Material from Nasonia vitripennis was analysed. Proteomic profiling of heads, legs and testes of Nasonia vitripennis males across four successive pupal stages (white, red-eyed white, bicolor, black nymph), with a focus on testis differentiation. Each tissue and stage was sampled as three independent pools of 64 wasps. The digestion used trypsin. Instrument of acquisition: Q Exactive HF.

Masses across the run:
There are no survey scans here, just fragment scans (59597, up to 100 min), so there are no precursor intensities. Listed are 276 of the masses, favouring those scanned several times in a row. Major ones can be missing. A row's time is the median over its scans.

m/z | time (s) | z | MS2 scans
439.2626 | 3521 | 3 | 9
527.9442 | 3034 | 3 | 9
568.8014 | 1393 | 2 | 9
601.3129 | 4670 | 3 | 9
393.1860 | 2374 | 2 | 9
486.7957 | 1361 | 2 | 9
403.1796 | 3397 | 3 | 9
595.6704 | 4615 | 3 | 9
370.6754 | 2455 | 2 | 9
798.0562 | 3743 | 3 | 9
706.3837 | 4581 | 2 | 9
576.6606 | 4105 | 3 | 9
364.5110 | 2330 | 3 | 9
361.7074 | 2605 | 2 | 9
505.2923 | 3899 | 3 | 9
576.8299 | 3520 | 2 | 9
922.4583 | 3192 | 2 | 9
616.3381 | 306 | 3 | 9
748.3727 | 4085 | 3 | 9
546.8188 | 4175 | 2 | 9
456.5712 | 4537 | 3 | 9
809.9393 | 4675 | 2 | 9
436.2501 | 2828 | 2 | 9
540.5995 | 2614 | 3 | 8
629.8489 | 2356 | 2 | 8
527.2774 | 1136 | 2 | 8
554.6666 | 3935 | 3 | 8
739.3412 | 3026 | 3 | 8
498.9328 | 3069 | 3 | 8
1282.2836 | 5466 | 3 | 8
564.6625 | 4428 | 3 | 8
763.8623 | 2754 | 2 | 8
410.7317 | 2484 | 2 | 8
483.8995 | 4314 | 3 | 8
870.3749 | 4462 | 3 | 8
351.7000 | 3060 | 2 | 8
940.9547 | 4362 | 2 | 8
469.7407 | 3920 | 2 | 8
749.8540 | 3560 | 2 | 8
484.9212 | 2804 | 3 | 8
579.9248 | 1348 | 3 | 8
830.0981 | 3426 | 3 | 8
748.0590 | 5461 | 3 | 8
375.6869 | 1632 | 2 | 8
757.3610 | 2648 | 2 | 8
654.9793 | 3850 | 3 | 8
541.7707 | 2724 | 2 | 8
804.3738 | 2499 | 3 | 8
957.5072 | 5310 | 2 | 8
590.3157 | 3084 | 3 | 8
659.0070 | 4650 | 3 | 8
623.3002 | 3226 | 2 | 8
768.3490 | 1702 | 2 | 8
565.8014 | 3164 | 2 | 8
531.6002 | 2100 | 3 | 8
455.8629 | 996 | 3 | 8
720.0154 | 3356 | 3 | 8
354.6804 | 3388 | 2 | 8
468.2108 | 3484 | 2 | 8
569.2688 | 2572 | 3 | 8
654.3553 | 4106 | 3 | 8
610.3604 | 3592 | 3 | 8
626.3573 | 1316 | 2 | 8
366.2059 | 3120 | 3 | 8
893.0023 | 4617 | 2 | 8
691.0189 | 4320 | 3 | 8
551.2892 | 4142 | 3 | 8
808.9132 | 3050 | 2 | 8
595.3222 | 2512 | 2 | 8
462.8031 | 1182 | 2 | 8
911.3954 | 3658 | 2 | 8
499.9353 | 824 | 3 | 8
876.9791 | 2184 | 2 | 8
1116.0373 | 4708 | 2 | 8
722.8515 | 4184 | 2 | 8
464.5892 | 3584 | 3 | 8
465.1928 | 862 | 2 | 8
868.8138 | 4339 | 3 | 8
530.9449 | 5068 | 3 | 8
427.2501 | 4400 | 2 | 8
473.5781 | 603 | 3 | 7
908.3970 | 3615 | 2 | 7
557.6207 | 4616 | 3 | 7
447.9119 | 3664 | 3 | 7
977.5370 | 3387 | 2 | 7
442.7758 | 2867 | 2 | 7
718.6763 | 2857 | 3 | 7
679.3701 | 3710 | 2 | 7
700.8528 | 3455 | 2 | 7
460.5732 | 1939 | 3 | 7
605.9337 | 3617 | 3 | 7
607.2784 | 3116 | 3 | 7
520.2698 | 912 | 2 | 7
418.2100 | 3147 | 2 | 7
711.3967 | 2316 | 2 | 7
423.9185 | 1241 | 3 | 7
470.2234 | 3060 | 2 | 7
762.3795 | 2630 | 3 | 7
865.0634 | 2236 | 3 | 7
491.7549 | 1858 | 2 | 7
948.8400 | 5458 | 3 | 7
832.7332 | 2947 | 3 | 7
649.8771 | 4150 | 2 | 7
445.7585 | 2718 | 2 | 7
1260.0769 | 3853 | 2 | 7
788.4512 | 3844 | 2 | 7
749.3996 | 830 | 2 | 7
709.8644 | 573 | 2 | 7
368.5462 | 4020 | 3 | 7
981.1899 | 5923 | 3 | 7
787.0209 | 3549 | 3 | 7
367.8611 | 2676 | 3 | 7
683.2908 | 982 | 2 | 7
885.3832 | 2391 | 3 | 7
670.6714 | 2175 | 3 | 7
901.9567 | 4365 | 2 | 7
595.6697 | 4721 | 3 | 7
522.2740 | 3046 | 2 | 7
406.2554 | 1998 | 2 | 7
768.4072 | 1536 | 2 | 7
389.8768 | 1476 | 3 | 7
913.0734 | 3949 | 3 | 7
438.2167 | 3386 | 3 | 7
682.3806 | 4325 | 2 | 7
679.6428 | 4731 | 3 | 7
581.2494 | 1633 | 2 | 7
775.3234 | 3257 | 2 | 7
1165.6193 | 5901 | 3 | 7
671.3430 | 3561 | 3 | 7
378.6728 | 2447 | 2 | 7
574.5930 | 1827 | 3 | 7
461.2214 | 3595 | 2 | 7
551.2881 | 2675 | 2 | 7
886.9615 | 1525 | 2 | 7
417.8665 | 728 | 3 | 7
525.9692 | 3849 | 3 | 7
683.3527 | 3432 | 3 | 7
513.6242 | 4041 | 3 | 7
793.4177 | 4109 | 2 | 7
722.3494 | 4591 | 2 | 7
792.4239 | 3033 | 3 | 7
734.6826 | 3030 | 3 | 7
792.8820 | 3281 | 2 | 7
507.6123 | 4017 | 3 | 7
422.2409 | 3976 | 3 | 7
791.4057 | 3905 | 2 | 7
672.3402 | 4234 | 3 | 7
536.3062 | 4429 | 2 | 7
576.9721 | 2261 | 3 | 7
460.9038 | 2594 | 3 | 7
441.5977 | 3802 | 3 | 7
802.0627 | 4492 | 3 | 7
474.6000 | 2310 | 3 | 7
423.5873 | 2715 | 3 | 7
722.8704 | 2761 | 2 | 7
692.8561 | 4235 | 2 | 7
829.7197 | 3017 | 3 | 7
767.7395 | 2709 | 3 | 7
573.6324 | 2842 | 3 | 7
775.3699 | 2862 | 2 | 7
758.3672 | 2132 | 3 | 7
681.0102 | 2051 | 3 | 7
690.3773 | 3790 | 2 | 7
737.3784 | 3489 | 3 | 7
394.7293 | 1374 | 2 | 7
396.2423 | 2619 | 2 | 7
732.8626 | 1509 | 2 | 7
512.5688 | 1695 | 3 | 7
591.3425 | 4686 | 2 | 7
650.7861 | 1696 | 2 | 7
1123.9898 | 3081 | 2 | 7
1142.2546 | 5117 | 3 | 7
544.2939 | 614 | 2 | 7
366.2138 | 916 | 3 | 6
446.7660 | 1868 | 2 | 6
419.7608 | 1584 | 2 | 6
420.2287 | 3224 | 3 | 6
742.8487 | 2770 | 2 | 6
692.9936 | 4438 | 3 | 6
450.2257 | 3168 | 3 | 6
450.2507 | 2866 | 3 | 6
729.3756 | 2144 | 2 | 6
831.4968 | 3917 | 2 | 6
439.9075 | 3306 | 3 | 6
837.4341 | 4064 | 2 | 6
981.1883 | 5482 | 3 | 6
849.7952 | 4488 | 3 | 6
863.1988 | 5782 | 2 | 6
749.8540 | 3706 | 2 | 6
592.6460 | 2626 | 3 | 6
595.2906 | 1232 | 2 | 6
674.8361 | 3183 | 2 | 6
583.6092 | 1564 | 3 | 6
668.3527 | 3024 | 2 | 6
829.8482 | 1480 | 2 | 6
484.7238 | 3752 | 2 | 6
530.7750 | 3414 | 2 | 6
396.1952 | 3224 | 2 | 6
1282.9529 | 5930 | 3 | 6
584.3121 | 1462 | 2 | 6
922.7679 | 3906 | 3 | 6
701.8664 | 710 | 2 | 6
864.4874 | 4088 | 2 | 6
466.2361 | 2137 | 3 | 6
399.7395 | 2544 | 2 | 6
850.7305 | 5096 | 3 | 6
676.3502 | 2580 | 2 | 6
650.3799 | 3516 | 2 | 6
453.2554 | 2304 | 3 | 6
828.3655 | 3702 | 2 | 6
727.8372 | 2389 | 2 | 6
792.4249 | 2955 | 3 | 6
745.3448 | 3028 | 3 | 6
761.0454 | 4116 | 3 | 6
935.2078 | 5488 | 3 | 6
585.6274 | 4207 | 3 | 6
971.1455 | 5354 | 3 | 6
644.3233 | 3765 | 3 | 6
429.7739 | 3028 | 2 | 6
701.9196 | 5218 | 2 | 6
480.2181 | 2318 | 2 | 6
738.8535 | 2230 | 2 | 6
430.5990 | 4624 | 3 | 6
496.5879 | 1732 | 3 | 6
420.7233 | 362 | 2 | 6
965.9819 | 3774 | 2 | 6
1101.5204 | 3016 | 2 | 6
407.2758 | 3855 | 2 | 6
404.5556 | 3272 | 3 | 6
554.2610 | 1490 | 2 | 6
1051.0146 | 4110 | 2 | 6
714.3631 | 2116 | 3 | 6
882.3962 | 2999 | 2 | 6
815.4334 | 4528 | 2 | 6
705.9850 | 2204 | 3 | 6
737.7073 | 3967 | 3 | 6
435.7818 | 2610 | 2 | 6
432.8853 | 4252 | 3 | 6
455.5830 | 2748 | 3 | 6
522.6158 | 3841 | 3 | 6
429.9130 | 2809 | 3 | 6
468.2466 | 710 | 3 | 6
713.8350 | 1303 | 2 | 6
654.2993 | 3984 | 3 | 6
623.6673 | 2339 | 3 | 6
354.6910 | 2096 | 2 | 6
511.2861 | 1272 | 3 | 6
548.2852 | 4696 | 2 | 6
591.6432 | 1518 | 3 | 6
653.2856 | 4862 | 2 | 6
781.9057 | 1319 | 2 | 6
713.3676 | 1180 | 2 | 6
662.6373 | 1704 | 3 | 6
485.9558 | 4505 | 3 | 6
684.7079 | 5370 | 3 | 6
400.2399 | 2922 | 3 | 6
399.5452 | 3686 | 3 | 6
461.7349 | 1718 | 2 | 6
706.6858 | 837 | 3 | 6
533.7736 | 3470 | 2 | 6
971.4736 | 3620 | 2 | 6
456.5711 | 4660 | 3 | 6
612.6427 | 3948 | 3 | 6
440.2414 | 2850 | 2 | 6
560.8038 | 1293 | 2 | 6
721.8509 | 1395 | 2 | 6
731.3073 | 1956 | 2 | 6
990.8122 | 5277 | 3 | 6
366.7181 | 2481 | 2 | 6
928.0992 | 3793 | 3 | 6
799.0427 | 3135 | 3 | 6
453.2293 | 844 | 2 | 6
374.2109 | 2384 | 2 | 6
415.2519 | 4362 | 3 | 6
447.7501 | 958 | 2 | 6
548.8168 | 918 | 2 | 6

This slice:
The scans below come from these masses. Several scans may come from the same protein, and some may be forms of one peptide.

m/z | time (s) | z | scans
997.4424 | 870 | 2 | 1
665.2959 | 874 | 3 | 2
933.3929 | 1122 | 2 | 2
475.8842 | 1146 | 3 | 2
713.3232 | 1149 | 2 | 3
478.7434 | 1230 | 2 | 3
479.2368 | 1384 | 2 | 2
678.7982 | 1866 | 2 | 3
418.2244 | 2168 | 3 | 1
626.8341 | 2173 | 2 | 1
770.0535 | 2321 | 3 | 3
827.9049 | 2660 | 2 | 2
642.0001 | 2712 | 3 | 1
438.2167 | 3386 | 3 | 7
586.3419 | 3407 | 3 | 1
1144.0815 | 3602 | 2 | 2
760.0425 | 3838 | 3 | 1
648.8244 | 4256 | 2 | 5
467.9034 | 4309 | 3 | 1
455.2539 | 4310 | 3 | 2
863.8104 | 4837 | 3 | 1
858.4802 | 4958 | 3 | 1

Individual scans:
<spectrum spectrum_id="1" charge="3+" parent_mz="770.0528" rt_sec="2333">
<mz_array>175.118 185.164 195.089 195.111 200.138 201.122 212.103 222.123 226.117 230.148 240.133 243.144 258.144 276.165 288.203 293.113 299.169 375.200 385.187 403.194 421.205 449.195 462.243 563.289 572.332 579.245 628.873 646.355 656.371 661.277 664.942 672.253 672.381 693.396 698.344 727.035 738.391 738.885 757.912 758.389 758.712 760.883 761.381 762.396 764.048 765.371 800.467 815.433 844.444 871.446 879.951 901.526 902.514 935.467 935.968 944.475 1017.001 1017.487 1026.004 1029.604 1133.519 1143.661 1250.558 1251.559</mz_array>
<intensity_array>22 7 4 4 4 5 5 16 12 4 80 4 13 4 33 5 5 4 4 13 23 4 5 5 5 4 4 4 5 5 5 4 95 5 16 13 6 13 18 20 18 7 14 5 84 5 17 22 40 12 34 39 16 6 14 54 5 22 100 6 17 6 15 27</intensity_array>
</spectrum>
Proposed sequence: EKYEEDEELNKTKPIWTR (near certain, 99%)
From: Heat shock protein 83 (A0A7M7GKI1)
Peak annotations: y1 (175.118); a2 (230.148); b2-18 (240.133); int NK (243.144); b2 (258.144); y2 (276.165); int YE (293.113); b3-18 (403.194); b3 (421.205); y3 (462.243); y9^2+ (572.332); y10^2+ (628.873); b5-18 (661.277); y5 (672.381); y11^2+ (693.396); y17^3+ (727.035); y12^2+ (757.912); precursor-18^3+ (764.048); y6 (800.467); y13^2+ (815.433); y14-17^2+ (871.446); y14^2+ (879.951); y7 (901.526); y15-18^2+ (935.467); y15-17^2+ (935.968); y15^2+ (944.475); b16^2+ (1017.001); y16-17^2+ (1017.487); y16^2+ (1026.004); y8 (1029.604); y9 (1143.661)

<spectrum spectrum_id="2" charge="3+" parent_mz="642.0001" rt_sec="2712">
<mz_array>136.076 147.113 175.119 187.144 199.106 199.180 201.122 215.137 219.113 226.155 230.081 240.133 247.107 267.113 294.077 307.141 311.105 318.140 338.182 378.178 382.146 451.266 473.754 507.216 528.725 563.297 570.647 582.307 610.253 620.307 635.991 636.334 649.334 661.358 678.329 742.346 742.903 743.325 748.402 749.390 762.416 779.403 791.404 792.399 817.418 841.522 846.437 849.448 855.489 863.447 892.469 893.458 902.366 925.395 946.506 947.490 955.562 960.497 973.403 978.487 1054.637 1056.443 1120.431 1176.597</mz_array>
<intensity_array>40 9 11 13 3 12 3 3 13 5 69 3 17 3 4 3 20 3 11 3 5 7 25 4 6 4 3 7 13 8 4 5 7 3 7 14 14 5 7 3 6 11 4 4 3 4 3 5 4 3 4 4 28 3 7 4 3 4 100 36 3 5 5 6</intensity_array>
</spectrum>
Proposed sequence: IRYESLTDPTKLEAC[+57.0215]K (near certain, 99%)
From: Heat shock protein 83 (A0A7M7GKI1)
Peak annotations: imm(Y) (136.076); y1 (147.113); y2 (307.141); y3 (378.178); y8^2+ (473.754); y4 (507.216); y5 (620.307); precursor-18^3+ (635.991); precursor-17^3+ (636.334); b5 (649.334); y6 (748.402); b6 (762.416); b7-17 (846.437); y7 (849.448); b7 (863.447); y8 (946.506); b8-18 (960.497); b8 (978.487); b10 (1176.597)

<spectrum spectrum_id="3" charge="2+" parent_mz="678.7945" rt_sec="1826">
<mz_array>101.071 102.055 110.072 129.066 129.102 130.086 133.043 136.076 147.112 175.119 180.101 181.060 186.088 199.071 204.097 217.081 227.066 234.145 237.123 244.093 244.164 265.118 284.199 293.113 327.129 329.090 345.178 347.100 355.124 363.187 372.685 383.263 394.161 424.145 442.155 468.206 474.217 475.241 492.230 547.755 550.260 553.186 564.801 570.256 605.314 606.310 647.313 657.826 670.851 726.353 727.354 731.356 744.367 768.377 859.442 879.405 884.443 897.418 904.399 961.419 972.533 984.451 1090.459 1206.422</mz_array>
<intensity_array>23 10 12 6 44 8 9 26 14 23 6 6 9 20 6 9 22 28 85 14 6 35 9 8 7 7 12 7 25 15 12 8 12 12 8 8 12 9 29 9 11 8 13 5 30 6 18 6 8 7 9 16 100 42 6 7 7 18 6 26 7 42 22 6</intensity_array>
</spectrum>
Proposed sequence: EDQSEYLEESK (near certain, 99%)
From: Heat shock protein 83 (A0A7M7GKI1)
Peak annotations: imm(Q) (101.071); a1 (102.055); y1-18 (129.102); y1-17 (130.086); imm(Y) (136.076); y1 (147.112); a2 (217.081); b2-18 (227.066); y2 (234.145); y3-18 (345.178); b3-18 (355.124); y3 (363.187); b4-18 (442.155); y4-18 (474.217); y4 (492.230); y9-18^2+ (547.755); y5 (605.314); y6 (768.377); y7-18 (879.405); y7 (897.418); y8 (984.451)
Apparently also in the isolation window: TYEGC[+57.0215]PPPYDR, charge 2, m/z 677.79; its peaks: y1 (175.119); b2 (265.118); b3 (394.161); y4 (550.260); y5 (647.313); y6 (744.367); y7 (904.399); y8 (961.419); y9 (1090.459)

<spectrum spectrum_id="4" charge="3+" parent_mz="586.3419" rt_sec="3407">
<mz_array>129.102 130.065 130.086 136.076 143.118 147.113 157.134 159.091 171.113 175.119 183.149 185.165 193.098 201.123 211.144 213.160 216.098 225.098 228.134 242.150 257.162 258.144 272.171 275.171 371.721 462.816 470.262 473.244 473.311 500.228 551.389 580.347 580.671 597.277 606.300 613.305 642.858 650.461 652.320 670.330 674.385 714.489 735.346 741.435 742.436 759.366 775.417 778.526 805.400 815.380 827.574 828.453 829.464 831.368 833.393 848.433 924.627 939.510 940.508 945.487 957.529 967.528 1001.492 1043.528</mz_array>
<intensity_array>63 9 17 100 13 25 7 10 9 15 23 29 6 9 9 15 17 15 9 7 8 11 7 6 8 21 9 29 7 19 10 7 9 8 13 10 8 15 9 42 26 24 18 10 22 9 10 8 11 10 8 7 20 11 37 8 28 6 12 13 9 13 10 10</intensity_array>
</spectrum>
Proposed sequence: HSQFIGYPIKLVVQK (near certain, 99%)
From: Heat shock protein 83 (A0A7M7GKI1)
Peak annotations: y1-18 (129.102); y1-17 (130.086); imm(Y) (136.076); int IG-28 (143.118); y1 (147.113); int IG (171.113); int PI-28 (183.149); int LV-28 (185.165); int PI (211.144); int LV (213.160); int SQ (216.098); b2 (225.098); int VQ (228.134); y2-18 (257.162); y2-17 (258.144); y2 (275.171); y8^2+ (462.816); y4 (473.311); b4 (500.228); int PIKLV (551.389); precursor-17^3+ (580.671); b5 (613.305); b11^2+ (642.858); int PIKLVV (650.461); b6-18 (652.320); b6 (670.330); y6 (714.489); a7 (805.400); b7-18 (815.380); y7 (827.574); b7 (833.393); y8 (924.627); b9 (1043.528)

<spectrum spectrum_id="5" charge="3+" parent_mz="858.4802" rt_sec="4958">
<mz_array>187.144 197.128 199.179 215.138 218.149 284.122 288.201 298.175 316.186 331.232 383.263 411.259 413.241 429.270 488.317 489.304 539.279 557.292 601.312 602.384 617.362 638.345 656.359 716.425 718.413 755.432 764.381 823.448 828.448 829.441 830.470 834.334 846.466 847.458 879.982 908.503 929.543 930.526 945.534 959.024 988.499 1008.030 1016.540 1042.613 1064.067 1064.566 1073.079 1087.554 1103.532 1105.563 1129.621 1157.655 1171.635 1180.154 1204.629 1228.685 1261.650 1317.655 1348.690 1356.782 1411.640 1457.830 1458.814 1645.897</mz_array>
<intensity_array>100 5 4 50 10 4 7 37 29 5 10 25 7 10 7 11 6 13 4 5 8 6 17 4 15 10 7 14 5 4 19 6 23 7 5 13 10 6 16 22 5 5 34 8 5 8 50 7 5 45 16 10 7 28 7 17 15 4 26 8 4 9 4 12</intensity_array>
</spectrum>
Proposed sequence: TLTIIDTGIGMTKADLVNNLGTIAK (near certain, 99%)
From: Heat shock protein 83 (A0A7M7GKI1)
Peak annotations: a2 (187.144); b2-18 (197.128); b2 (215.138); y2 (218.149); b3-18 (298.175); b3 (316.186); y3 (331.232); b4-18 (411.259); b4 (429.270); y5 (489.304); y6 (602.384); y7 (716.425); y16^2+ (823.448); y8 (830.470); y17^2+ (879.982); y18^2+ (908.503); y9 (929.543); y19^2+ (959.024); y20-17^2+ (1008.030); y20^2+ (1016.540); y10 (1042.613); y21-18^2+ (1064.067); y21-17^2+ (1064.566); y21^2+ (1073.079); y22^2+ (1129.621); y11 (1157.655); y23-17^2+ (1171.635); y23^2+ (1180.154); y12 (1228.685); y13 (1356.782); y14 (1457.830); y16 (1645.897)

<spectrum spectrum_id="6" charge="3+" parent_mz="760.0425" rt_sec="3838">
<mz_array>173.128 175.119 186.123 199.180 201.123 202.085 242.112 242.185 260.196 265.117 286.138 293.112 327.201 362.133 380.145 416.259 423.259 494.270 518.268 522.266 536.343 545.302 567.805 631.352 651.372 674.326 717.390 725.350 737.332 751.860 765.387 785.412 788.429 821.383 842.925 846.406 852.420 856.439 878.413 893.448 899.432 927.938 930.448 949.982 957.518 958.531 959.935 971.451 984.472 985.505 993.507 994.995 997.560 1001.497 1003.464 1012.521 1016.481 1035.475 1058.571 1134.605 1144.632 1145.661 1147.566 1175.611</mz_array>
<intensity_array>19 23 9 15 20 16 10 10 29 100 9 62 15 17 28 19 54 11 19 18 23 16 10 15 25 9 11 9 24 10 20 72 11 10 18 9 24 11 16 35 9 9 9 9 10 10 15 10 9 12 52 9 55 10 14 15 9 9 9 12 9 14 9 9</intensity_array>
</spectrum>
Proposed sequence: YESLTDPTKLEAC[+47.9847]KDLYIK (very likely, 85%)
From: Heat shock protein 83 (A0A7M7GKI1)
Peak annotations: int SL-28 (173.128); int SL (201.123); y2-18 (242.185); y2 (260.196); a2 (265.117); b2 (293.112); int PTK (327.201); b3-18 (362.133); b3 (380.145); y3 (423.259); y4 (536.343); y5 (651.372); y13^2+ (785.412); y14^2+ (842.925); y15^2+ (893.448); y16^2+ (949.982); y8-17 (984.472); y17^2+ (993.507); y8 (1001.497)

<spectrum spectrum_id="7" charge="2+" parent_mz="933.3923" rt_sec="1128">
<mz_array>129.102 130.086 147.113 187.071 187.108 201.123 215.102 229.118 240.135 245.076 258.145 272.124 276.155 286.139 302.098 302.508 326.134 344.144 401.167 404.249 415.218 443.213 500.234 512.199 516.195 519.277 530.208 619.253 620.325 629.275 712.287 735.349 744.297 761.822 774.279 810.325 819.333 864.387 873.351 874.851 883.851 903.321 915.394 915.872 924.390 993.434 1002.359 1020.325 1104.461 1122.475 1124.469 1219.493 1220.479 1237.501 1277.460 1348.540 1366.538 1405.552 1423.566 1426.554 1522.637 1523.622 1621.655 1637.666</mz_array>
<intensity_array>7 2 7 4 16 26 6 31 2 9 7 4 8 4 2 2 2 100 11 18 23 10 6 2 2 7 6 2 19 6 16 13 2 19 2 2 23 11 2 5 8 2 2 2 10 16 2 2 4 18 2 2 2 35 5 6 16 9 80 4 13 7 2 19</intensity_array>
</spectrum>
Proposed sequence: VEDVGEDEEEDTDKEK (near certain, 99%)
From: Heat shock protein 83 (A0A7M7GKI1)
Peak annotations: y1-18 (129.102); y1-17 (130.086); y1 (147.113); int GE (187.071); int DV-28 (187.108); a2 (201.123); int DV (215.102); b2 (229.118); int ED (245.076); y2-18 (258.145); int DVG (272.124); y2 (276.155); int VGE (286.139); int GED (302.098); b3-18 (326.134); b3 (344.144); int EDVG (401.167); y3 (404.249); a4 (415.218); b4 (443.213); b5 (500.234); y4 (519.277); y10^2+ (619.253); y5 (620.325); b6 (629.275); y12^2+ (712.287); y6 (735.349); b7 (744.297); y13^2+ (761.822); y14-18^2+ (810.325); y14^2+ (819.333); y7 (864.387); b8 (873.351); y15-18^2+ (874.851); y15^2+ (883.851); precursor-18^2+ (924.390); y8 (993.434); y9-18 (1104.461); y9 (1122.475); y10-18 (1219.493); y10-17 (1220.479); y10 (1237.501); y11-18 (1348.540); y11 (1366.538); y12-18 (1405.552); y12 (1423.566); y13 (1522.637); y14 (1637.666)

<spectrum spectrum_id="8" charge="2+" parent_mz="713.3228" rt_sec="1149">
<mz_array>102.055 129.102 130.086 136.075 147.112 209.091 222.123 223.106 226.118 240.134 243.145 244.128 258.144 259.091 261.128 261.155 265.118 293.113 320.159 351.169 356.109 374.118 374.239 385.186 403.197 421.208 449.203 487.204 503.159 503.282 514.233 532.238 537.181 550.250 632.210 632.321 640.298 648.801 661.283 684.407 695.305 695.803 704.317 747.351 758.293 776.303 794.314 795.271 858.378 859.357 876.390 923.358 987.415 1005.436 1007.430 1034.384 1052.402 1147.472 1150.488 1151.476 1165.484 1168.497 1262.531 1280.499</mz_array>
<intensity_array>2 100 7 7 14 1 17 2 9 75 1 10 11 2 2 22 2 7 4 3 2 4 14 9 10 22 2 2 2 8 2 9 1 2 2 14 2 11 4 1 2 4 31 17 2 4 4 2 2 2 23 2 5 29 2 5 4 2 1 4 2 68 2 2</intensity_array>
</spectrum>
Against scan 1, the neutral mass is about 882.51 Da lighter. Recurring here: that scan's b2 and b3. Shifted by that mass: that scan's y9 to 261.155 (y2 here).
Proposed sequence: EKYEEDEELNK (near certain, 99%)
From: Heat shock protein 83 (A0A7M7GKI1)
Peak annotations: a1 (102.055); y1-18 (129.102); y1-17 (130.086); imm(Y) (136.075); y1 (147.112); b2-18 (240.134); y2-18 (243.145); y2-17 (244.128); b2 (258.144); int EE (259.091); y2 (261.155); int YE-28 (265.118); int YE (293.113); int EED-18 (356.109); int EED (374.118); y3 (374.239); b3-18 (403.197); b3 (421.208); int DEEL (487.204); int EEDE (503.159); y4 (503.282); b4-18 (532.238); int YEED (537.181); b4 (550.250); y5 (632.321); y10^2+ (648.801); b5-18 (661.283); precursor-18^2+ (704.317); y6 (747.351); b6-18 (776.303); b6 (794.314); y7-18 (858.378); y7-17 (859.357); y7 (876.390); b7 (923.358); y8-18 (987.415); y8 (1005.436); b8-18 (1034.384); b8 (1052.402); b9-18 (1147.472); y9-18 (1150.488); y9-17 (1151.476); b9 (1165.484); y9 (1168.497)

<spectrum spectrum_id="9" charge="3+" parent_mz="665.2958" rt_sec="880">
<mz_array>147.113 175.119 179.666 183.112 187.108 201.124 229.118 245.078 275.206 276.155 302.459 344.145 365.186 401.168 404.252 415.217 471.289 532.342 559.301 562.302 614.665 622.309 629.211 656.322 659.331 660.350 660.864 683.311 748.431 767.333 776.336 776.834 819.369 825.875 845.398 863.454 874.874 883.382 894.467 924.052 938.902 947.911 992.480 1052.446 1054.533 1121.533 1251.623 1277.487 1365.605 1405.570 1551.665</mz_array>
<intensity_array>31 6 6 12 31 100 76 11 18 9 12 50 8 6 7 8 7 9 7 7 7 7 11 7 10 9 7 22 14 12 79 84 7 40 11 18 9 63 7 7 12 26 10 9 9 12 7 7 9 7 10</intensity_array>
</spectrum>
Against scan 7, this peptide measures about 128.10 Da heavier. The peaks in common include that scan's b2, b3 and y1. Moved by the same mass: that scan's y2 to 404.252 (y3 here), y3 to 532.342 (y4 here), y5 to 748.431 (y6 here), y6 to 863.454 (y7 here), y7 to 992.480 (y8 here).
Proposed sequence: VEDVGEDEEEDTDKEKK (near certain, 99%)
From: Heat shock protein 83 (A0A7M7GKI1)
Peak annotations: y1 (147.113); a2 (201.124); b2 (229.118); int ED (245.078); y2 (275.206); b3 (344.145); int EDVG (401.168); y3 (404.252); y4 (532.342); y11^2+ (683.311); y6 (748.431); y13-18^2+ (767.333); y13^2+ (776.336); y13^2+ isotope (776.834); y14^2+ (825.875); y7 (863.454); y15-17^2+ (874.874); y15^2+ (883.382); y16-18^2+ (938.902); y16^2+ (947.911); y8 (992.480); y9 (1121.533); y11 (1365.605); y13 (1551.665)

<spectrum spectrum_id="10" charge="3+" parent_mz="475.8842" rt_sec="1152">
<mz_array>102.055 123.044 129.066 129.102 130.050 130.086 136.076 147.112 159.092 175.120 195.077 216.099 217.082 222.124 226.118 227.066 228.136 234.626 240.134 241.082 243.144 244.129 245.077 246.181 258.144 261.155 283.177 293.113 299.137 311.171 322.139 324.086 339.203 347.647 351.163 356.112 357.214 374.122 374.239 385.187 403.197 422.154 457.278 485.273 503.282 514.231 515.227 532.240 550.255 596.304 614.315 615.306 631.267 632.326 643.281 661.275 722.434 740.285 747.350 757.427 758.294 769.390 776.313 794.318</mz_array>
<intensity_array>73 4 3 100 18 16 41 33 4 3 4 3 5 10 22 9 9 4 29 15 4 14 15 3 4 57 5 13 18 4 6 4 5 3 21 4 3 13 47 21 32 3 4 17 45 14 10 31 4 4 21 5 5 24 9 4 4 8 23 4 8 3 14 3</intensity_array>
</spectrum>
The same neutral mass as scan 8, in a different charge state and at about the same time. The peaks in common include that scan's b4, b6, y1, y2, y3, y4, y5 and y6.
Proposed sequence: EKYEEDEELNK (near certain, 99%)
From: Heat shock protein 83 (A0A7M7GKI1)
Peak annotations: a1 (102.055); y1-18 (129.102); y1-17 (130.086); imm(Y) (136.076); y1 (147.112); int ED-28 (217.082); int ED-18 (227.066); int LN (228.136); b2-18 (240.134); y2-18 (243.144); y2-17 (244.129); int ED (245.077); b2 (258.144); y2 (261.155); int YE (293.113); y3-17 (357.214); int EED (374.122); y3 (374.239); b3-18 (403.197); int YEE (422.154); y4-18 (485.273); y4 (503.282); b4-18 (532.240); b4 (550.255); y5-18 (614.315); b10-18^2+ (631.267); y5 (632.326); b5-18 (661.275); y6 (747.350); b6-18 (776.313); b6 (794.318)

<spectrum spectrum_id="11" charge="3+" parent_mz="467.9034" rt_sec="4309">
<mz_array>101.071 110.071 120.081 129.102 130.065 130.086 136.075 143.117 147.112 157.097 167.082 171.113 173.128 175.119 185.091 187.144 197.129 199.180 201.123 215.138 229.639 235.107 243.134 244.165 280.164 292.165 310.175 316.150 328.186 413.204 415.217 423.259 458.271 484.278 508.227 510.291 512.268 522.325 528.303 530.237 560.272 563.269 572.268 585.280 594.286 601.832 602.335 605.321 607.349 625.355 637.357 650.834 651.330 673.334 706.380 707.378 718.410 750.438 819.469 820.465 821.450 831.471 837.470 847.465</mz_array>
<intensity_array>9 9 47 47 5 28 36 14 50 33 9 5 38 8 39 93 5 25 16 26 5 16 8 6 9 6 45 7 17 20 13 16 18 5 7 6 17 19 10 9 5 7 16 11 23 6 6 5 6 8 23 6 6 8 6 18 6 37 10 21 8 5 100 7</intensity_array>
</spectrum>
Proposed sequence: TLTIIDTGIGMTK with a calcium ion in place of two protons (+37.947 Da); the site is not settled (toss-up, 40%)
From: Heat shock protein 83 (A0A7M7GKI1), if the peptide is right
Peak annotations: y1-18 (129.102); y1-17 (130.086); y1 (147.112); a2 (187.144); b2-18 (197.129); b2 (215.138); y11-18^2+ (585.280); y11^2+ (594.286); y12^2+ (650.834); y12^2+ isotope (651.330); y7 (707.378)

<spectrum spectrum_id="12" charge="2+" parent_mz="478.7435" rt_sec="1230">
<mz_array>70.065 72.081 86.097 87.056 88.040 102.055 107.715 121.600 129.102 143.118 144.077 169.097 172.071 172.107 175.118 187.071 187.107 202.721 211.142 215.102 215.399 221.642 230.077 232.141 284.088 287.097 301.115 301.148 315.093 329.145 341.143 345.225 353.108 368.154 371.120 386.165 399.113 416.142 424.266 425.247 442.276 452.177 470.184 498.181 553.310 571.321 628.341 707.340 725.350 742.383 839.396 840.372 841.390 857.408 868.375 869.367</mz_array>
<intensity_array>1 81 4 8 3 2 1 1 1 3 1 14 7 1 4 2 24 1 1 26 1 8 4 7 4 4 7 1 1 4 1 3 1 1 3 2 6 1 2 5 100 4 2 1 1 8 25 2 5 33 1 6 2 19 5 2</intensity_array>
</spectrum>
Proposed sequence: VDNGEPLGR (near certain, 99%)
From: Heat shock protein 83 (A0A7M7GKI1)
Peak annotations: imm(P) (70.065); imm(V) (72.081); imm(L/I) (86.097); imm(N) (87.056); imm(D) (88.040); imm(E) (102.055); int NG-28 (144.077); int NG (172.071); y1 (175.118); int GE (187.071); a2 (187.107); int PL (211.142); b2 (215.102); y4^2+ (221.642); int DN (230.077); y2 (232.141); int DNG (287.097); int NGE (301.115); a3 (301.148); b3 (329.145); y3 (345.225); b4-18 (368.154); b4 (386.165); int DNGE (416.142); y4-18 (424.266); y4-17 (425.247); y4 (442.276); b5-17 (498.181); y5-18 (553.310); y5 (571.321); y6 (628.341); b7-18 (707.340); b7 (725.350); y7 (742.383); y8-18 (839.396); y8-17 (840.372); y8 (857.408)

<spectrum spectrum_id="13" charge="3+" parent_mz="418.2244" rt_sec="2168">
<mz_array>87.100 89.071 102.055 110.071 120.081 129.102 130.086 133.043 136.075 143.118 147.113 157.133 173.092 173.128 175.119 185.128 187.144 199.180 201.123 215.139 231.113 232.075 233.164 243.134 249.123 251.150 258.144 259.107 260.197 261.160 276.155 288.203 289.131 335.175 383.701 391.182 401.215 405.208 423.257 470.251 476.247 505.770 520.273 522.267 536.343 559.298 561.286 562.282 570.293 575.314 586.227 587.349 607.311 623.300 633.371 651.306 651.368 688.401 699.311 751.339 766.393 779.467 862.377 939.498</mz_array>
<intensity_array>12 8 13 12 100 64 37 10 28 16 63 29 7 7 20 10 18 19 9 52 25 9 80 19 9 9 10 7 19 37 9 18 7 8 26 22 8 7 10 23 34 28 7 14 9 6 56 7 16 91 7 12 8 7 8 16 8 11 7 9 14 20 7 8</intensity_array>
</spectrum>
Compared with scan 6, this peptide measures about 1025.45 Da lighter. The peaks in common include that scan's y2, y3, y4 and y5.
Proposed sequence: LEAC[+57.0215]KDLYIK (near certain, 99%)
From: Heat shock protein 83 (A0A7M7GKI1)
Peak annotations: imm(E) (102.055); y1-18 (129.102); y1-17 (130.086); imm(C(cam)) (133.043); imm(Y) (136.075); y1 (147.113); a2 (215.139); b2 (243.134); y2 (260.197); y3 (423.257); y7^2+ (470.251); y8^2+ (505.770); int KDLY (520.273); y4 (536.343); y9-18^2+ (561.286); y9^2+ (570.293); y5 (651.368); b6-18 (699.311); y6 (779.467); y7 (939.498)

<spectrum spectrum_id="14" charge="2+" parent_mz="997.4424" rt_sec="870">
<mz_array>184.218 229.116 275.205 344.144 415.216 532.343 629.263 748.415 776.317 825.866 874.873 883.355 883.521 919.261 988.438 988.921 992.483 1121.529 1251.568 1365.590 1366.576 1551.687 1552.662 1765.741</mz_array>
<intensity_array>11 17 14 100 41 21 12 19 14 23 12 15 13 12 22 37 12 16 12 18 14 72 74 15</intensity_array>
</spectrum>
Same neutral mass as scan 9, at another charge and at about the same time. The peaks in common include scan 9's b3, y2, y4, y6, y8, y9, y11 and y14^2+.
Proposed sequence: VEDVGEDEEEDTDKEKK (near certain, 99%)
From: Heat shock protein 83 (A0A7M7GKI1)
Peak annotations: b2 (229.116); y2 (275.205); b3 (344.144); y4 (532.343); b6 (629.263); y6 (748.415); y14^2+ (825.866); y15-17^2+ (874.873); precursor-18^2+ (988.438); precursor-17^2+ (988.921); y8 (992.483); y9 (1121.529); y11 (1365.590); y15 (1765.741)

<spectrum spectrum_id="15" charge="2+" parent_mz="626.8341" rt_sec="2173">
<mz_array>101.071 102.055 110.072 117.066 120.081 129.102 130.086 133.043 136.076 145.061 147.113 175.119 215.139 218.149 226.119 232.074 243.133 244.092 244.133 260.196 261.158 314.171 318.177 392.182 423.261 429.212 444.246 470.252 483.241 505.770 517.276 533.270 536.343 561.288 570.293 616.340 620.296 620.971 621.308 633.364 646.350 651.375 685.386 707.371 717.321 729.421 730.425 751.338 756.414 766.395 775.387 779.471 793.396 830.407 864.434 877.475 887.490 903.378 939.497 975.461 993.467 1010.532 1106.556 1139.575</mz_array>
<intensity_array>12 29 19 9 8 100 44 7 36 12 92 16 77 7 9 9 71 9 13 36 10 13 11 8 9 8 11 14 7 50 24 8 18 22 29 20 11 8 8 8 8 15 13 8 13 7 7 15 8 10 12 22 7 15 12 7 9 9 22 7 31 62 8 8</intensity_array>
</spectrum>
Same neutral mass as scan 13, in a different charge state and at about the same time. The peaks in common include that scan's y3, y4, y5, y6, y7, y7^2+, y8^2+ and y9^2+.
Proposed sequence: LEAC[+57.0215]KDLYIK (near certain, 99%)
From: Heat shock protein 83 (A0A7M7GKI1)
Peak annotations: imm(E) (102.055); y1-18 (129.102); y1-17 (130.086); imm(C(cam)) (133.043); imm(Y) (136.076); y1 (147.113); a2 (215.139); int AC[+57.0215] (232.074); b2 (243.133); y2 (260.196); b3 (314.171); int DLY (392.182); y3 (423.261); y7^2+ (470.252); y8^2+ (505.770); y4 (536.343); y9-18^2+ (561.288); y9^2+ (570.293); y5-18 (633.364); y5 (651.375); b6 (717.321); y6 (779.471); b7 (830.407); y7 (939.497); b8-18 (975.461); b8 (993.467); y8 (1010.532); b9 (1106.556); y9 (1139.575)

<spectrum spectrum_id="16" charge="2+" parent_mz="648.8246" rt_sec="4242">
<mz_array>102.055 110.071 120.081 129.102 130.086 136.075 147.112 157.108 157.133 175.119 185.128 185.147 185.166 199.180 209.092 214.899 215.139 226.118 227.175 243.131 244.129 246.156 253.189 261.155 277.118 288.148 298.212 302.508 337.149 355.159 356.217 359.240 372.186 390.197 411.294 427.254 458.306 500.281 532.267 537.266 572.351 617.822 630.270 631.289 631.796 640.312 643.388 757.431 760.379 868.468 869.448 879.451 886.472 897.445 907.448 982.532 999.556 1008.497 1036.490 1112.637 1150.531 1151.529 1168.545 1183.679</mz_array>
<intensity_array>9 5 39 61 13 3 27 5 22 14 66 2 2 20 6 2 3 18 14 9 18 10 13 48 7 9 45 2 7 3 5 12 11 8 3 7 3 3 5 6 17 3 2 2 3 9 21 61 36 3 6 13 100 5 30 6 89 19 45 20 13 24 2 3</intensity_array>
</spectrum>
Proposed sequence: RMPFDLFENK (near certain, 99%)
From: Heat shock protein 83 (A0A7M7GKI1)
Peak annotations: imm(E) (102.055); imm(F) (120.081); y1-18 (129.102); y1-17 (130.086); y1 (147.112); y2-17 (244.129); y2 (261.155); b2 (288.148); y3-18 (372.186); y3 (390.197); b4 (532.267); y4 (537.266); b5-17 (630.270); precursor-17^2+ (640.312); b6 (760.379); a7 (879.451); b7 (907.448); a8 (1008.497); b8 (1036.490); b9 (1150.531)

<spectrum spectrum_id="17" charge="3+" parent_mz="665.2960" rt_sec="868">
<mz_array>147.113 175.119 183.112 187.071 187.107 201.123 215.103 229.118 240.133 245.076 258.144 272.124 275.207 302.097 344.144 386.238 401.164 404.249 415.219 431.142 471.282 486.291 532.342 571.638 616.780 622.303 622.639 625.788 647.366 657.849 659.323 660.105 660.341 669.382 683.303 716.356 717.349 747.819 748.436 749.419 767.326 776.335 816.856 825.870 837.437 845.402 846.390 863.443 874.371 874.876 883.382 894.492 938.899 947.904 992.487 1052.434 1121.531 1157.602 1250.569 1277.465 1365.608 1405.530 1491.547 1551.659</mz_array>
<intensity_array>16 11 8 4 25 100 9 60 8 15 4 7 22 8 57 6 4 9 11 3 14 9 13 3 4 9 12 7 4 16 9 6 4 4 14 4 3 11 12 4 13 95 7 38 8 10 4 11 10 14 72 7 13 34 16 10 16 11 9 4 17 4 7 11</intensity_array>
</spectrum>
Same precursor as scan 9 and at about the same time. Shared peaks include scan 9's y9, y11, y11^2+, y13, y13^2+, y14^2+, y15^2+ and y16^2+.
Proposed sequence: VEDVGEDEEEDTDKEKK (near certain, 99%)
From: Heat shock protein 83 (A0A7M7GKI1)
Peak annotations: y1 (147.113); int GE (187.071); int DV-28 (187.107); a2 (201.123); int DV (215.103); b2 (229.118); int KE-18 (240.133); int ED (245.076); int KE (258.144); int DVG (272.124); y2 (275.207); int GED (302.097); b3 (344.144); y3-18 (386.238); int EDVG (401.164); y3 (404.249); int GEDE (431.142); y4 (532.342); y10-18^2+ (616.780); y10^2+ (625.788); y5 (647.366); y11^2+ (683.303); y12^2+ (747.819); y13-18^2+ (767.326); y13^2+ (776.335); y14-18^2+ (816.856); y14^2+ (825.870); y7 (863.443); y15-18^2+ (874.371); y15-17^2+ (874.876); y15^2+ (883.382); y16-18^2+ (938.899); y16^2+ (947.904); y8 (992.487); y9 (1121.531); y10 (1250.569); y11 (1365.608); y13 (1551.659)

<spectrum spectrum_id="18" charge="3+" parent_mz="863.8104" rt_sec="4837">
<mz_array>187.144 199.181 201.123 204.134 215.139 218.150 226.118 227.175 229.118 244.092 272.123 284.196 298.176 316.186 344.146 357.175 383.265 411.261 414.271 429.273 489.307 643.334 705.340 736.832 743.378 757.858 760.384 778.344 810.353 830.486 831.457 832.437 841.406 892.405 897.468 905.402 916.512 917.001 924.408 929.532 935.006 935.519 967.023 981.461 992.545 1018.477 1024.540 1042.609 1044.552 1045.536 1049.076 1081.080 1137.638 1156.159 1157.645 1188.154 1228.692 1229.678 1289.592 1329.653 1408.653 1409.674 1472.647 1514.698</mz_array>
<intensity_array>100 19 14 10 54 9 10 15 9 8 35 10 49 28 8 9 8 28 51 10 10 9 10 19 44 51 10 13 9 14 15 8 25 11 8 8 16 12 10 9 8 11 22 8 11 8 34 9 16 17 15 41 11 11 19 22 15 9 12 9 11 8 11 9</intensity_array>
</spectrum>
Compared with scan 5, this peptide measures about 15.99 Da heavier. Shared peaks include that scan's b4, y2, y5, y8, y9, y10, y11 and y12. Moved by the same mass, divided by the ion's charge: that scan's y16^2+ to 831.457, y18^2+ to 916.512, y19^2+ to 967.023, y20^2+ to 1024.540, y21^2+ to 1081.080.
Proposed sequence: TLTIIDTGIGM[+15.9949]TKADLVNNLGTIAK (near certain, 99%)
From: Heat shock protein 83 (A0A7M7GKI1)
Peak annotations: a2 (187.144); int II-28 (199.181); y2-17 (201.123); b2 (215.139); y2 (218.150); int II (227.175); int ID (229.118); b3-18 (298.176); b3 (316.186); b4-18 (411.261); y4-18 (414.271); b4 (429.273); y5 (489.307); y8 (830.486); y16^2+ (831.457); y18^2+ (916.512); y9 (929.532); y19^2+ (967.023); y20-64^2+ (992.545); y20^2+ (1024.540); y10 (1042.609); y21^2+ (1081.080); y22^2+ (1137.638); y11 (1157.645); y23^2+ (1188.154); y12 (1228.692)

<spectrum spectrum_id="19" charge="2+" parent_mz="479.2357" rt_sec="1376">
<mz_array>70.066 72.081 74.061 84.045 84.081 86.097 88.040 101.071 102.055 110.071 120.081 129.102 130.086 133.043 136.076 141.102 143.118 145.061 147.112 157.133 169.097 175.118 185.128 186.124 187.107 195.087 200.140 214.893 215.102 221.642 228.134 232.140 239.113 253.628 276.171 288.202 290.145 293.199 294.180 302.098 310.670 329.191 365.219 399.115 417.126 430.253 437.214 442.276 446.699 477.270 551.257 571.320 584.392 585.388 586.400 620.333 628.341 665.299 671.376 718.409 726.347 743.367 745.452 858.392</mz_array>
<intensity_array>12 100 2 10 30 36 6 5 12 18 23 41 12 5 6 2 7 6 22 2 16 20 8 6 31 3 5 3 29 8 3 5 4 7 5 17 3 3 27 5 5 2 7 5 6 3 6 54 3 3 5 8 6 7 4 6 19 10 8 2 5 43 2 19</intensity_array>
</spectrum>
Relative to scan 12, the neutral mass is about 0.98 Da heavier. Recurring here: that scan's b2, y1, y2, y4, y4^2+, y5 and y6. Shifted by that mass: that scan's y7 to 743.367, y8 to 858.392.
Proposed sequence: VDN[+0.9840]GEPLGR (near certain, 99%)
From: Heat shock protein 83 (A0A7M7GKI1)
Peak annotations: imm(P) (70.066); imm(V) (72.081); imm(E-18) (84.045); imm(L/I) (86.097); imm(D) (88.040); imm(E) (102.055); y1 (175.118); a2 (187.107); b2 (215.102); y4^2+ (221.642); y2 (232.140); int N[+0.9840]GE (302.098); int DN[+0.9840]GE (417.126); y4 (442.276); y5 (571.320); y6 (628.341); y7-17 (726.347); y7 (743.367); y8 (858.392)

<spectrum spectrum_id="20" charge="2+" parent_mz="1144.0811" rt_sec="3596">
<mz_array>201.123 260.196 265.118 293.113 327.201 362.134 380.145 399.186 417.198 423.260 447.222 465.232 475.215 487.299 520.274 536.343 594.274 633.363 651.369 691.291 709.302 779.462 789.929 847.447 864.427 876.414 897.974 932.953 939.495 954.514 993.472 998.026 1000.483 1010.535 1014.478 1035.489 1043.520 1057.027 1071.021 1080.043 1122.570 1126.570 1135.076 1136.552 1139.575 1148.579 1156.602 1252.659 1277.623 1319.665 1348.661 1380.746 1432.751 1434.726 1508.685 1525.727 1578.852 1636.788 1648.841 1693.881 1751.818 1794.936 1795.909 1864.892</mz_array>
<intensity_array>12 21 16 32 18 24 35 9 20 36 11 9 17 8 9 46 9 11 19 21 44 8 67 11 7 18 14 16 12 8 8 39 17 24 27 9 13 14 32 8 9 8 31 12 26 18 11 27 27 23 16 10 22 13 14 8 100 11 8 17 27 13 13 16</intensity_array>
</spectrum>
Relative to scan 6, this peptide measures about 9.04 Da heavier. Recurring here: scan 6's b2, b3, y2, y3, y4 and y5. Moved by the same mass, divided by the ion's charge: scan 6's y8 to 1010.535, y13^2+ to 789.929, y14^2+ to 847.447, y15^2+ to 897.974, y16^2+ to 954.514.
Proposed sequence: YESLTDPTKLEAC[+57.0215]KDLYIK (near certain, 99%)
From: Heat shock protein 83 (A0A7M7GKI1)
Peak annotations: int SL (201.123); y2 (260.196); a2 (265.118); b2 (293.113); int PTK (327.201); b3-18 (362.134); b3 (380.145); int SLTD (417.198); y3 (423.260); b4-18 (475.215); int KDLY (520.274); y4 (536.343); b5 (594.274); y5-18 (633.363); y5 (651.369); b6-18 (691.291); b6 (709.302); y6 (779.462); y13^2+ (789.929); y14^2+ (847.447); b15^2+ (876.414); y15^2+ (897.974); b16^2+ (932.953); y7 (939.495); y16^2+ (954.514); y17^2+ (998.026); y8 (1010.535); b17^2+ (1014.478); b9 (1035.489); b18^2+ (1071.021); precursor-18^2+ (1135.076); y9 (1139.575); b10 (1148.579); y10 (1252.659); b11 (1277.623); b12 (1348.661); y11 (1380.746); b13 (1508.685); y13 (1578.852); b14 (1636.788); y14 (1693.881); b15 (1751.818); y15 (1794.936); b16 (1864.892)

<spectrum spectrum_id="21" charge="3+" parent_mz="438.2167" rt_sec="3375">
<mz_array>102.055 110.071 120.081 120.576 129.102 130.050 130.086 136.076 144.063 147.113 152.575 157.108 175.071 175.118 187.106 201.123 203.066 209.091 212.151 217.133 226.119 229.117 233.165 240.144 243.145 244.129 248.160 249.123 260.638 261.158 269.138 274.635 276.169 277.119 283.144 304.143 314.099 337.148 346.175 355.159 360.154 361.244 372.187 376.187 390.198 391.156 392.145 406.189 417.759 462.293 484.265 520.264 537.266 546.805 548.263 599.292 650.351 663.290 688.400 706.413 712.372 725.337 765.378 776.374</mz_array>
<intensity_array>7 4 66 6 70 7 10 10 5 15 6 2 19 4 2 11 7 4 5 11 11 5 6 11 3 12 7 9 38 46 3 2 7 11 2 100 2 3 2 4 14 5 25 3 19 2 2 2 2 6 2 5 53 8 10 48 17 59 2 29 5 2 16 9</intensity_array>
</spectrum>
Against scan 16, this peptide measures about 15.99 Da heavier. Shared peaks include that scan's y1, y2, y3 and y4. Shifted by that mass: that scan's b2 to 304.143, b4 to 548.263, b6 to 776.374.
Proposed sequence: RM[+15.9949]PFDLFENK (near certain, 99%)
From: Heat shock protein 83 (A0A7M7GKI1)
Peak annotations: imm(E) (102.055); imm(F) (120.081); y1-18 (129.102); y1-17 (130.086); b2-17^2+ (144.063); y1 (147.113); b2^2+ (152.575); int DL-28 (201.123); int DL (229.117); b2-64 (240.144); y2-18 (243.145); y2-17 (244.129); int FE-28 (249.123); y2 (261.158); y4^2+ (269.138); b4^2+ (274.635); int FE (277.119); b2 (304.143); int PFD (360.154); y3-18 (372.187); int FDL (376.187); y3 (390.198); b4-64 (484.265); y4 (537.266); b4 (548.263); b5-64 (599.292); y5 (650.351); b5 (663.290); b6-64 (712.372); y6 (765.378); b6 (776.374)

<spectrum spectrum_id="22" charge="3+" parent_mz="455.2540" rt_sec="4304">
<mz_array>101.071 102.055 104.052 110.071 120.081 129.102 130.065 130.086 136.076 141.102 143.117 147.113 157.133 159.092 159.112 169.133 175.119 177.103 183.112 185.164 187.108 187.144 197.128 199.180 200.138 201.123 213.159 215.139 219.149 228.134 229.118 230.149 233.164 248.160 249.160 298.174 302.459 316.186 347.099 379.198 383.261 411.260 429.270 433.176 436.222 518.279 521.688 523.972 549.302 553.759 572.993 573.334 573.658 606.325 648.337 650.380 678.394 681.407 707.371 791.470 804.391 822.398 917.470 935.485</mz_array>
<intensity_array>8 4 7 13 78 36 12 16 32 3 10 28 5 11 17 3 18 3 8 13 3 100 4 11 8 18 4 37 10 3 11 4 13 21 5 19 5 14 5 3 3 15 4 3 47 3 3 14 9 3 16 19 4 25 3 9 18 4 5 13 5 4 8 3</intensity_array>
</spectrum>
Against scan 5, the neutral mass is about 1209.68 Da lighter. Recurring here: scan 5's b2, b3 and b4. Shifted by that mass: scan 5's y16 to 436.222 (y4 here).
Proposed sequence: TLTIIDTGIGMTK (near certain, 99%)
From: Heat shock protein 83 (A0A7M7GKI1)
Peak annotations: imm(M) (104.052); y1-18 (129.102); y1-17 (130.086); y1 (147.113); a2 (187.144); b2-18 (197.128); int ID-28 (201.123); b2 (215.139); int GIG (228.134); int ID (229.118); y2-18 (230.149); y2 (248.160); b3-18 (298.174); b3 (316.186); y3 (379.198); b4-18 (411.260); b4 (429.270); y4 (436.222); y5 (549.302); y6 (606.325); y7 (707.371); y8-18 (804.391); y8 (822.398); y9-18 (917.470); y9 (935.485)

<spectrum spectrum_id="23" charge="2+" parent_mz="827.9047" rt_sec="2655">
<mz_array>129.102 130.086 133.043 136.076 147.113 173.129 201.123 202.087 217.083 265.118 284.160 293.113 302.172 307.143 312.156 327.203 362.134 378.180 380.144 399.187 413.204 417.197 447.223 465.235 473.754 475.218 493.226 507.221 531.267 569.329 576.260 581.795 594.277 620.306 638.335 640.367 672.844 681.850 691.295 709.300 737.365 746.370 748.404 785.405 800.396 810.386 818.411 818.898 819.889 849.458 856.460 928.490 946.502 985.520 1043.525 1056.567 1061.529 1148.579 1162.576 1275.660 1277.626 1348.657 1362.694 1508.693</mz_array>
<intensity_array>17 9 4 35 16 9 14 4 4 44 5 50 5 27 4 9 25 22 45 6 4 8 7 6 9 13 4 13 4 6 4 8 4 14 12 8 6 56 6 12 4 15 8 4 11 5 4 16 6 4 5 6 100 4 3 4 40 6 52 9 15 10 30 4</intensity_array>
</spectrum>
Compared with scan 2, the neutral mass is about 269.18 Da lighter. The peaks in common include scan 2's y1, y2, y3, y4, y5, y6, y8 and y8^2+. Moved by the same mass: scan 2's b5 to 380.144 (b3 here), b6 to 493.226 (b4 here), b7 to 594.277 (b5 here), b8 to 709.300 (b6 here).
Proposed sequence: YESLTDPTKLEAC[+57.0215]K (near certain, 99%)
From: Heat shock protein 83 (A0A7M7GKI1)
Peak annotations: y1-18 (129.102); y1-17 (130.086); imm(C(cam)) (133.043); imm(Y) (136.076); y1 (147.113); int SL-28 (173.129); int SL (201.123); int ES (217.083); a2 (265.118); int SLT-18 (284.160); b2 (293.113); int SLT (302.172); y2 (307.143); int PTK (327.203); b3-18 (362.134); y3 (378.180); b3 (380.144); int SLTD (417.197); a4 (465.235); y8^2+ (473.754); b4-18 (475.218); b4 (493.226); y4 (507.221); y9^2+ (531.267); int PTKLE (569.329); b5-18 (576.260); y10^2+ (581.795); b5 (594.277); y5 (620.306); y11^2+ (638.335); int PTKLEA (640.367); y12-18^2+ (672.844); y12^2+ (681.850); b6-18 (691.295); b6 (709.300); y13-18^2+ (737.365); y13^2+ (746.370); y6 (748.404); precursor-18^2+ (818.898); y8-18 (928.490); y8 (946.502); y9-18 (1043.525); y9 (1061.529); b10 (1148.579); y10 (1162.576); y11 (1275.660); b11 (1277.626); b12 (1348.657); y12 (1362.694); b13 (1508.693)

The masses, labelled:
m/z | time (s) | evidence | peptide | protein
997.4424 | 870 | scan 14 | VEDVGEDEEEDTDKEKK | Heat shock protein 83 (A0A7M7GKI1)
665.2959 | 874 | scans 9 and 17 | VEDVGEDEEEDTDKEKK | Heat shock protein 83 (A0A7M7GKI1)
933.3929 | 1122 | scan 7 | VEDVGEDEEEDTDKEK | Heat shock protein 83 (A0A7M7GKI1)
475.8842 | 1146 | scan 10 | EKYEEDEELNK | Heat shock protein 83 (A0A7M7GKI1)
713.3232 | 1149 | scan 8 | EKYEEDEELNK | Heat shock protein 83 (A0A7M7GKI1)
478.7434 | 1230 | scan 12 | VDNGEPLGR | Heat shock protein 83 (A0A7M7GKI1)
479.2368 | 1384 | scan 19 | VDN[+0.9840]GEPLGR | Heat shock protein 83 (A0A7M7GKI1)
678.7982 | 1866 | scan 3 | EDQSEYLEESK | Heat shock protein 83 (A0A7M7GKI1)
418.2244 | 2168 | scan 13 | LEAC[+57.0215]KDLYIK | Heat shock protein 83 (A0A7M7GKI1)
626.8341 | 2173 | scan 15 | LEAC[+57.0215]KDLYIK | Heat shock protein 83 (A0A7M7GKI1)
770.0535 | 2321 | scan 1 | EKYEEDEELNKTKPIWTR | Heat shock protein 83 (A0A7M7GKI1)
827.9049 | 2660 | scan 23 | YESLTDPTKLEAC[+57.0215]K | Heat shock protein 83 (A0A7M7GKI1)
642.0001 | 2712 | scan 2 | IRYESLTDPTKLEAC[+57.0215]K | Heat shock protein 83 (A0A7M7GKI1)
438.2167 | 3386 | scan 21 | RM[+15.9949]PFDLFENK | Heat shock protein 83 (A0A7M7GKI1)
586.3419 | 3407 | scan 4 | HSQFIGYPIKLVVQK | Heat shock protein 83 (A0A7M7GKI1)
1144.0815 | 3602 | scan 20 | YESLTDPTKLEAC[+57.0215]KDLYIK | Heat shock protein 83 (A0A7M7GKI1)
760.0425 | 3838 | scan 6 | YESLTDPTKLEAC[+47.9847]KDLYIK | Heat shock protein 83 (A0A7M7GKI1)
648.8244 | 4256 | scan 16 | RMPFDLFENK | Heat shock protein 83 (A0A7M7GKI1)
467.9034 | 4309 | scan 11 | TLTIIDTGIGMTK + a calcium ion in place of two protons (+37.947 Da) (site open) (only a guess) | Heat shock protein 83 (A0A7M7GKI1), if the peptide is right
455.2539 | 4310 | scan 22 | TLTIIDTGIGMTK | Heat shock protein 83 (A0A7M7GKI1)
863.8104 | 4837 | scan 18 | TLTIIDTGIGM[+15.9949]TKADLVNNLGTIAK | Heat shock protein 83 (A0A7M7GKI1)
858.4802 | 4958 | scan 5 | TLTIIDTGIGMTKADLVNNLGTIAK | Heat shock protein 83 (A0A7M7GKI1)

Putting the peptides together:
- Scans 1, 2, 3, 4, 5, 6, 7, 8, 9, 10, 12, 13, 14, 15, 16, 17, 18, 19, 20, 21, 22 and 23: 14 peptides of Heat shock protein 83 (A0A7M7GKI1). These scans cover residues 58-78, 87-111, 173-181, 191-201, 209-223, 250-266, 274-291 and 338-347 of its 723 residues. Scan 11 may belong here too.